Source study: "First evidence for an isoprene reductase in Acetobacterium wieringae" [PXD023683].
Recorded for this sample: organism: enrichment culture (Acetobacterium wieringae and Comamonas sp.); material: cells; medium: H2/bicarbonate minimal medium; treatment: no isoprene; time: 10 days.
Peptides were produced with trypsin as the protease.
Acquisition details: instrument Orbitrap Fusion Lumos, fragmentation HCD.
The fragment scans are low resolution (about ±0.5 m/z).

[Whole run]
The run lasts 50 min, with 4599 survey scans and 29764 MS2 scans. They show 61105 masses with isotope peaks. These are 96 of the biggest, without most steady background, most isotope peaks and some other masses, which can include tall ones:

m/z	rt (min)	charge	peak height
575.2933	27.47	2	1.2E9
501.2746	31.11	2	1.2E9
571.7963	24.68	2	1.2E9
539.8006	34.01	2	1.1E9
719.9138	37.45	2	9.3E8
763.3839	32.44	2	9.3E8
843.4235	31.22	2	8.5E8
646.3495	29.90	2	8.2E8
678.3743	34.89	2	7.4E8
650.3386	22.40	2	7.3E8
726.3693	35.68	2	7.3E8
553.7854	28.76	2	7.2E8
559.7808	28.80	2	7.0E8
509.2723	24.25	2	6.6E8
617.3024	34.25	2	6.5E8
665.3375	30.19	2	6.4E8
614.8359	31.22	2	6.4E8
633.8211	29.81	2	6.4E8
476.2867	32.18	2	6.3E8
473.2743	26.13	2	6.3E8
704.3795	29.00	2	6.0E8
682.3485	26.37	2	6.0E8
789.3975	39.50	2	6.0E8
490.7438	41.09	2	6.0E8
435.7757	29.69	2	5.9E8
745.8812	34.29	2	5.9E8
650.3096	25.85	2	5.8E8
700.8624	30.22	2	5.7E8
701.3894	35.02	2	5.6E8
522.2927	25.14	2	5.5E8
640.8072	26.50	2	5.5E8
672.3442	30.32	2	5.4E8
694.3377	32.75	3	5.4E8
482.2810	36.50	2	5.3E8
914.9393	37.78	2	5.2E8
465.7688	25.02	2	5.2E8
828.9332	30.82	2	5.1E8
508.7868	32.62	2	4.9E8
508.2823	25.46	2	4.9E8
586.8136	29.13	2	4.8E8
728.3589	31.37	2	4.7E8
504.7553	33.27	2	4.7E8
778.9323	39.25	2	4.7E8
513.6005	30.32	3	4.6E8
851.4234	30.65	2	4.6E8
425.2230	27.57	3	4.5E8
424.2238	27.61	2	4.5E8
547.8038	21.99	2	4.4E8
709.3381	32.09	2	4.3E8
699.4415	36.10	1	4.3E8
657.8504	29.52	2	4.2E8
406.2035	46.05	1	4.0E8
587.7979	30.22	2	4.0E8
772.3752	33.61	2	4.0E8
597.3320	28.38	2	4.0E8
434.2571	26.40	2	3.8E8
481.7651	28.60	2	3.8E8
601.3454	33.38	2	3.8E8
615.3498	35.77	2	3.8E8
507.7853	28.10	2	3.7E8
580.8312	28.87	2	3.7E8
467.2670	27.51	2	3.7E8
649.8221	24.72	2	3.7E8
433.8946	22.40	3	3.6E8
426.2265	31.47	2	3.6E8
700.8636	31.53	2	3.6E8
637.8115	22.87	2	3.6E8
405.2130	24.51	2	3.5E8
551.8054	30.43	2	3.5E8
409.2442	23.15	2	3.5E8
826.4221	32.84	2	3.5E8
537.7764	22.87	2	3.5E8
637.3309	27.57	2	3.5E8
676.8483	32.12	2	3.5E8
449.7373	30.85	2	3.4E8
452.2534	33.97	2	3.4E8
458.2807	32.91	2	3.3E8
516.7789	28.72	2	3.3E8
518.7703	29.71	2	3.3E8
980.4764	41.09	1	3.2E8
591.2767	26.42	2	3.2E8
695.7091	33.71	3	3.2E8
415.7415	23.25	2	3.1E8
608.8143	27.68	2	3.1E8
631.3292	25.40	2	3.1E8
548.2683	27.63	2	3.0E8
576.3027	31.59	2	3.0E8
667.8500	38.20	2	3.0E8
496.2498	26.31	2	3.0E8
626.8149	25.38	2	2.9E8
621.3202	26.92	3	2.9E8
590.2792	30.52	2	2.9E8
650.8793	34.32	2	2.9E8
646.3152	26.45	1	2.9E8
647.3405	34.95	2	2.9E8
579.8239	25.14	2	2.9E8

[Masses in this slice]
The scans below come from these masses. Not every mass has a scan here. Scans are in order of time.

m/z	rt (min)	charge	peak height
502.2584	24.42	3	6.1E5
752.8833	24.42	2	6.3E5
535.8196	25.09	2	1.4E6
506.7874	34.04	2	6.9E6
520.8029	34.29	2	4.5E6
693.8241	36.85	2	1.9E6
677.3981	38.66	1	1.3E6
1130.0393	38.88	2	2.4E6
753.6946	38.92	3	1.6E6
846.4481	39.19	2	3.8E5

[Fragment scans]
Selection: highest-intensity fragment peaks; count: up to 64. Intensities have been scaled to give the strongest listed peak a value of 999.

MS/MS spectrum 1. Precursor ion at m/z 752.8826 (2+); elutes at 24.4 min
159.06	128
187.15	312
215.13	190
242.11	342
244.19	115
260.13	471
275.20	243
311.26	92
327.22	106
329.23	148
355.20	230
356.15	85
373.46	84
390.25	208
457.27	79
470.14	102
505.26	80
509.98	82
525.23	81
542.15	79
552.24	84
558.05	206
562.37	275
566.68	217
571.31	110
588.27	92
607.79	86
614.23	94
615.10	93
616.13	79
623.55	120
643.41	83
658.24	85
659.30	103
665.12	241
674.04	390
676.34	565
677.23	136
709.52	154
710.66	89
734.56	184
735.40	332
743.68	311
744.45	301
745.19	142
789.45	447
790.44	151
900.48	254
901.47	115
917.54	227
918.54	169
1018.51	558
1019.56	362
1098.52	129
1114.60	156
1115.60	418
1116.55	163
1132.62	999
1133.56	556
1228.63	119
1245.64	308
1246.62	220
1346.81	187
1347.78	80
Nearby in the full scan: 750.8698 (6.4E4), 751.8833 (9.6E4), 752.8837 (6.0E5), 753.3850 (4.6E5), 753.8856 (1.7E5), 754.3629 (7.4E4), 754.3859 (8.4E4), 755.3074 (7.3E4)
Proposed peptide: SATLNTQLNGDDKK, firm
What each peak is: 159.06 b(2), 242.11 b(3)-H2O, 260.13 b(3), 275.20 y(2), 355.20 b(4)-H2O, 390.25 y(3), 505.26 y(4), 509.98 y(9)^2, 562.37 y(5), 571.31 b(6)-NH3, 588.27 b(6), 623.55 y(11)^2, 658.24 y(6)-H2O, 659.30 y(6)-NH3, 674.04 y(12)^2, 676.34 y(6), 677.23 y(6) 13C, 709.52 y(13)^2, 743.68 precursor-H2O^2, 789.45 y(7), 790.44 y(7) 13C, 900.48 y(8)-NH3, 901.47 y(8)-NH3 13C, 917.54 y(8), 918.54 y(8) 13C, 1018.51 y(9), 1019.56 y(9) 13C, 1098.52 b(11)-NH3, 1114.60 y(10)-H2O, 1115.60 b(11), 1116.55 b(11) 13C, 1132.62 y(10), 1133.56 y(10) 13C, 1228.63 y(11)-NH3, 1245.64 y(11), 1246.62 y(11) 13C, 1346.81 y(12), 1347.78 y(12) 13C

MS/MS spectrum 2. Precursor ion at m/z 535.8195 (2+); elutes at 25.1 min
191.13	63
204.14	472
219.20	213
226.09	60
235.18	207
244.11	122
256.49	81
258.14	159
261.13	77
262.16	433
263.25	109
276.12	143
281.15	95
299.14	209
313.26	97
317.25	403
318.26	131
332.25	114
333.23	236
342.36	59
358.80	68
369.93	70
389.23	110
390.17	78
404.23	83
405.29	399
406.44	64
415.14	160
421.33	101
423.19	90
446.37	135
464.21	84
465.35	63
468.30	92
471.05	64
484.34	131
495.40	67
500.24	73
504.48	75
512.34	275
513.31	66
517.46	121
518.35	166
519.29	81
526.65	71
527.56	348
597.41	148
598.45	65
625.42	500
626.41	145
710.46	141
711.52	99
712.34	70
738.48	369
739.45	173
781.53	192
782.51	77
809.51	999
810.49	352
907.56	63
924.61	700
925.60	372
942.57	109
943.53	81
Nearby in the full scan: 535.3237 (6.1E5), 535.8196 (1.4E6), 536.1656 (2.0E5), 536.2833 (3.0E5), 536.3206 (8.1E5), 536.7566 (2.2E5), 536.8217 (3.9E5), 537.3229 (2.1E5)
Proposed peptide: RVQQILADK, firm
What each peak is: 262.16 y(2), 313.26 b(5)^2, 333.23 y(3), 405.29 b(7)^2, 446.37 y(4), 484.34 a(4), 495.40 b(4)-NH3, 512.34 b(4), 513.31 b(4) 13C, 597.41 a(5), 625.42 b(5), 626.41 b(5) 13C, 710.46 a(6), 738.48 b(6), 739.45 b(6) 13C, 781.53 a(7), 809.51 b(7), 810.49 b(7) 13C, 907.56 b(8)-NH3, 924.61 b(8), 925.60 b(8) 13C

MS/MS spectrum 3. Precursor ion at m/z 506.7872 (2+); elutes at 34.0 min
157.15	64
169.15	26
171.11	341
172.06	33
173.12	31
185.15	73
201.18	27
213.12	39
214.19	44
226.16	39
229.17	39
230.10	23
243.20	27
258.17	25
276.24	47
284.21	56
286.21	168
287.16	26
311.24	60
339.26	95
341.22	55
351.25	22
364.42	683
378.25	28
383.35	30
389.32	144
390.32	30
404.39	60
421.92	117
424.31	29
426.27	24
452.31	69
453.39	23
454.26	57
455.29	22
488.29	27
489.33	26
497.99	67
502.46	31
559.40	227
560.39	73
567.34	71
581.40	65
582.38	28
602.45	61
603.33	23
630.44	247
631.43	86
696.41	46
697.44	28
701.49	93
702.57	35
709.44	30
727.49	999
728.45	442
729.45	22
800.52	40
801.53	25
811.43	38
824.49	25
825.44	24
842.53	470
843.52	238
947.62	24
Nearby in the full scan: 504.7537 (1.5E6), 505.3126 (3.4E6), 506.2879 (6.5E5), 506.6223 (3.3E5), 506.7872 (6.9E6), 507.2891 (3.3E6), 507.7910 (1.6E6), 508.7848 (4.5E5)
Proposed peptide: GLDPAGILEK, firm
What each peak is: 171.11 b(2), 276.24 y(2), 286.21 b(3), 364.42 y(7)^2, 383.35 b(4), 389.32 y(3), 390.32 y(3) 13C, 421.92 y(8)^2, 426.27 a(5), 454.26 b(5), 455.29 b(5) 13C, 502.46 y(4), 559.40 y(5), 560.39 y(5) 13C, 630.44 y(6), 631.43 y(6) 13C, 727.49 y(7), 728.45 y(7) 13C, 824.49 y(8)-H2O, 842.53 y(8), 843.52 y(8) 13C

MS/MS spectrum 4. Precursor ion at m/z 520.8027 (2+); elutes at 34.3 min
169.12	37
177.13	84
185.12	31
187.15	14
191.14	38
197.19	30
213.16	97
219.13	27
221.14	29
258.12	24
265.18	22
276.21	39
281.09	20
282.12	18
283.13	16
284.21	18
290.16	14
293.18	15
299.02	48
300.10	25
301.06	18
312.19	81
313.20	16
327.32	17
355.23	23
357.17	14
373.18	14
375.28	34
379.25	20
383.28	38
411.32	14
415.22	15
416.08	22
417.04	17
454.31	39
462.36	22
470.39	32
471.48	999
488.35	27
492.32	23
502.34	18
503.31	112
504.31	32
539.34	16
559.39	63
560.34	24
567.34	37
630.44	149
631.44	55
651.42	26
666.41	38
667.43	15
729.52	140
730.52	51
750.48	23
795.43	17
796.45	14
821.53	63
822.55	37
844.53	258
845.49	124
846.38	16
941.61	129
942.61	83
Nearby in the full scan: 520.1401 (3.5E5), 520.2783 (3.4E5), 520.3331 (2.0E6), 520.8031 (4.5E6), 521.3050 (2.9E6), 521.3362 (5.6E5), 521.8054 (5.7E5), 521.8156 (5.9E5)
Proposed peptide: VPDVAALVEK, firm
What each peak is: 169.12 a(2), 197.19 b(2), 258.12 y(2)-H2O, 276.21 y(2), 312.19 b(3), 375.28 y(3), 383.28 a(4), 454.31 a(5), 470.39 y(4)-H2O, 471.48 y(9)^2, 488.35 y(4), 559.39 y(5), 560.34 y(5) 13C, 630.44 y(6), 631.44 y(6) 13C, 666.41 b(7), 667.43 b(7) 13C, 729.52 y(7), 730.52 y(7) 13C, 844.53 y(8), 845.49 y(8) 13C, 941.61 y(9), 942.61 y(9) 13C

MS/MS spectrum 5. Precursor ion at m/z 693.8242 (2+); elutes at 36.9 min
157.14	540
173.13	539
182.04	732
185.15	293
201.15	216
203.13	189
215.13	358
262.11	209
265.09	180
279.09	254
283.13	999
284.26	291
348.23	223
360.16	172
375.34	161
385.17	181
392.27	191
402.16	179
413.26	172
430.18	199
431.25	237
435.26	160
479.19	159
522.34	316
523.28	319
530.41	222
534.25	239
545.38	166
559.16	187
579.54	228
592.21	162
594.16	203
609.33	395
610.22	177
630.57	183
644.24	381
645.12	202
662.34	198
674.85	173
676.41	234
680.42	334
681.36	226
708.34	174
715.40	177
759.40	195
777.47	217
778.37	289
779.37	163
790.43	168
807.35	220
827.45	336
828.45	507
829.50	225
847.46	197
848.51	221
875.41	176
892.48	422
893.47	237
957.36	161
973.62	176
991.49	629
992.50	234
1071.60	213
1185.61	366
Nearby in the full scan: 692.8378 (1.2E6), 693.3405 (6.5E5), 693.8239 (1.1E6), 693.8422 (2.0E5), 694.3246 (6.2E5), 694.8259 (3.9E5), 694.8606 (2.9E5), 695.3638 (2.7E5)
Proposed peptide: ALYDEDANVLTY, firm
What each peak is: 157.14 a(2), 182.04 y(1), 185.15 b(2), 283.13 y(2), 348.23 b(3), 435.26 a(4), 592.21 b(5), 609.33 y(5), 610.22 y(5) 13C, 662.34 y(6)-H2O, 680.42 y(6), 778.37 b(7), 779.37 b(7) 13C, 875.41 b(8)-NH3, 892.48 b(8), 893.47 b(8) 13C, 991.49 b(9), 992.50 b(9) 13C

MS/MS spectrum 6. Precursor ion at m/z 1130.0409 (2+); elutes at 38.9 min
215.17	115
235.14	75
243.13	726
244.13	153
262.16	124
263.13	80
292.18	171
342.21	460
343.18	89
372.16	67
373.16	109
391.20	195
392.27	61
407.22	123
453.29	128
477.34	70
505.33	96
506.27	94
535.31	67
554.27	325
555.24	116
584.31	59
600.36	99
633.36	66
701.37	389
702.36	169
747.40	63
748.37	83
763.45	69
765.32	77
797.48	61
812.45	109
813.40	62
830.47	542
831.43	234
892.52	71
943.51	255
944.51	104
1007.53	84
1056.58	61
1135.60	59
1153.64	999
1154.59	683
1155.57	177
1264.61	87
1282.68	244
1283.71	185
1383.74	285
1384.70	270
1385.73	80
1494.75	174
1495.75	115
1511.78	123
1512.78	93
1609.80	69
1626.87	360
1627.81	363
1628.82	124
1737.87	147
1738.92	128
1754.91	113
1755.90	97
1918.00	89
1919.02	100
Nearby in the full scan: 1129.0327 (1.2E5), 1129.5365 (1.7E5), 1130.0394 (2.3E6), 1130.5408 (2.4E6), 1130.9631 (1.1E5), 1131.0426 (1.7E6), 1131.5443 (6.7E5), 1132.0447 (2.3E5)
Proposed peptide: IEVYQDQTEPLIEFYEDK, firm
What each peak is: 215.17 a(2), 243.13 b(2), 262.16 y(2), 342.21 b(3), 373.16 y(3)-H2O, 391.20 y(3), 392.27 y(3) 13C, 477.34 a(4), 505.33 b(4), 554.27 y(4), 555.24 y(4) 13C, 633.36 b(5), 701.37 y(5), 702.36 y(5) 13C, 747.40 y(12)-H2O^2, 748.37 b(6), 812.45 y(6)-H2O, 830.47 y(6), 831.43 y(6) 13C, 943.51 y(7), 944.51 y(7) 13C, 1056.58 y(8), 1135.60 y(9)-H2O, 1153.64 y(9), 1154.59 y(9) 13C, 1264.61 y(10)-H2O, 1282.68 y(10), 1283.71 y(10) 13C, 1383.74 y(11), 1384.70 y(11) 13C, 1494.75 y(12)-NH3, 1495.75 y(12)-NH3 13C, 1511.78 y(12), 1512.78 y(12) 13C, 1609.80 y(13)-NH3, 1626.87 y(13), 1627.81 y(13) 13C, 1737.87 y(14)-NH3, 1738.92 y(14)-NH3 13C, 1754.91 y(14), 1755.90 y(14) 13C, 1918.00 y(15), 1919.02 y(15) 13C

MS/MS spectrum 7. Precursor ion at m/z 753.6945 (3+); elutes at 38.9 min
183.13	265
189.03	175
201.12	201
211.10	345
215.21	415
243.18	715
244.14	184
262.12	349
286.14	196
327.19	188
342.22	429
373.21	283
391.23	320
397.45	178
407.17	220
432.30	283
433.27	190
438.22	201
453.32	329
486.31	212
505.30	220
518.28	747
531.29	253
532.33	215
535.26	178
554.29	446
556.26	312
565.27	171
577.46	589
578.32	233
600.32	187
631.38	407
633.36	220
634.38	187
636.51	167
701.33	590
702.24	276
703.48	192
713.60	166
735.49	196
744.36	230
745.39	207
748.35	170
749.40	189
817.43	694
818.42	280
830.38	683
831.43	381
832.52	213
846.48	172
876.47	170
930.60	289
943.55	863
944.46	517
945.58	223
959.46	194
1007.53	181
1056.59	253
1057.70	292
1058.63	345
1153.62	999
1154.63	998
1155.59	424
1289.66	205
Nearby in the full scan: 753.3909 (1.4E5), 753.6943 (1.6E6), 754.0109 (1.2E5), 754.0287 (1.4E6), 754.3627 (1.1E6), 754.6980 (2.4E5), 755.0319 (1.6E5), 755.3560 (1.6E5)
Same neutral mass as scan 6, in a different charge state and at about the same time. The peaks in common include that scan's y(2), y(3), y(4), y(5), y(6), y(7), y(8) and y(9).
Proposed peptide: IEVYQDQTEPLIEFYEDK, firm
What each peak is: 215.21 a(2), 243.18 b(2), 262.12 y(2), 342.22 b(3), 373.21 y(3)-H2O, 391.23 y(3), 505.30 b(4), 554.29 y(4), 577.46 y(9)^2, 633.36 b(5), 701.33 y(5), 702.24 y(5) 13C, 748.35 b(6), 830.38 y(6), 831.43 y(6) 13C, 876.47 b(7), 943.55 y(7), 944.46 y(7) 13C, 959.46 y(15)^2 or b(8)-H2O, 1056.59 y(8), 1153.62 y(9)

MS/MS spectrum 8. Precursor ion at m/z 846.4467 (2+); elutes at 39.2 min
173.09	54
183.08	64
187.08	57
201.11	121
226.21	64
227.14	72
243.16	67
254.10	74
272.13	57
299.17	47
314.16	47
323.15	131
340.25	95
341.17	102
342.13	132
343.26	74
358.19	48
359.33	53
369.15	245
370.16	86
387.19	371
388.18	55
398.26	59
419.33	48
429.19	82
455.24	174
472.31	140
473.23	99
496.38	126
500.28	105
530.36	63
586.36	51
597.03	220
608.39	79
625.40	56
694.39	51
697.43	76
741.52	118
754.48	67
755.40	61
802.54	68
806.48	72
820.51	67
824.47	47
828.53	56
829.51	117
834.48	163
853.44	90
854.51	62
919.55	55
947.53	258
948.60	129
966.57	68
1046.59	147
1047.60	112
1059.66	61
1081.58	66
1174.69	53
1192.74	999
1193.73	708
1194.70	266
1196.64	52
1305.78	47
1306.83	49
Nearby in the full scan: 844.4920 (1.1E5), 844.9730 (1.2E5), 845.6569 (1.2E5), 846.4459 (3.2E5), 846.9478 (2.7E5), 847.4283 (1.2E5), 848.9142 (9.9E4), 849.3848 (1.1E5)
Proposed peptide: EAADIPELVEEHLVK, firm
What each peak is: 173.09 a(2), 183.08 b(2)-H2O, 201.11 b(2), 254.10 b(3)-H2O, 272.13 b(3), 359.33 y(3), 369.15 b(4)-H2O, 370.16 b(4)-H2O 13C, 387.19 b(4), 388.18 b(4) 13C, 472.31 a(5), 496.38 y(4), 500.28 b(5), 597.03 y(10)^2, 608.39 y(5)-NH3, 625.40 y(5), 754.48 y(6), 853.44 y(7), 854.51 y(7) 13C, 966.57 y(8), 1174.69 y(10)-H2O, 1192.74 y(10), 1193.73 y(10) 13C, 1196.64 b(11), 1305.78 y(11), 1306.83 y(11) 13C

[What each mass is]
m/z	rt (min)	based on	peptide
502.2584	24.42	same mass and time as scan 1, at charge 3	SATLNTQLNGDDKK
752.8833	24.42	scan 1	SATLNTQLNGDDKK
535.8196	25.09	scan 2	RVQQILADK
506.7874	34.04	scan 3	GLDPAGILEK
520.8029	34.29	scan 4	VPDVAALVEK
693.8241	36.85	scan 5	ALYDEDANVLTY
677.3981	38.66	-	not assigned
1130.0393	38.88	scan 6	IEVYQDQTEPLIEFYEDK
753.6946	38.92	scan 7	IEVYQDQTEPLIEFYEDK
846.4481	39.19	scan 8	EAADIPELVEEHLVK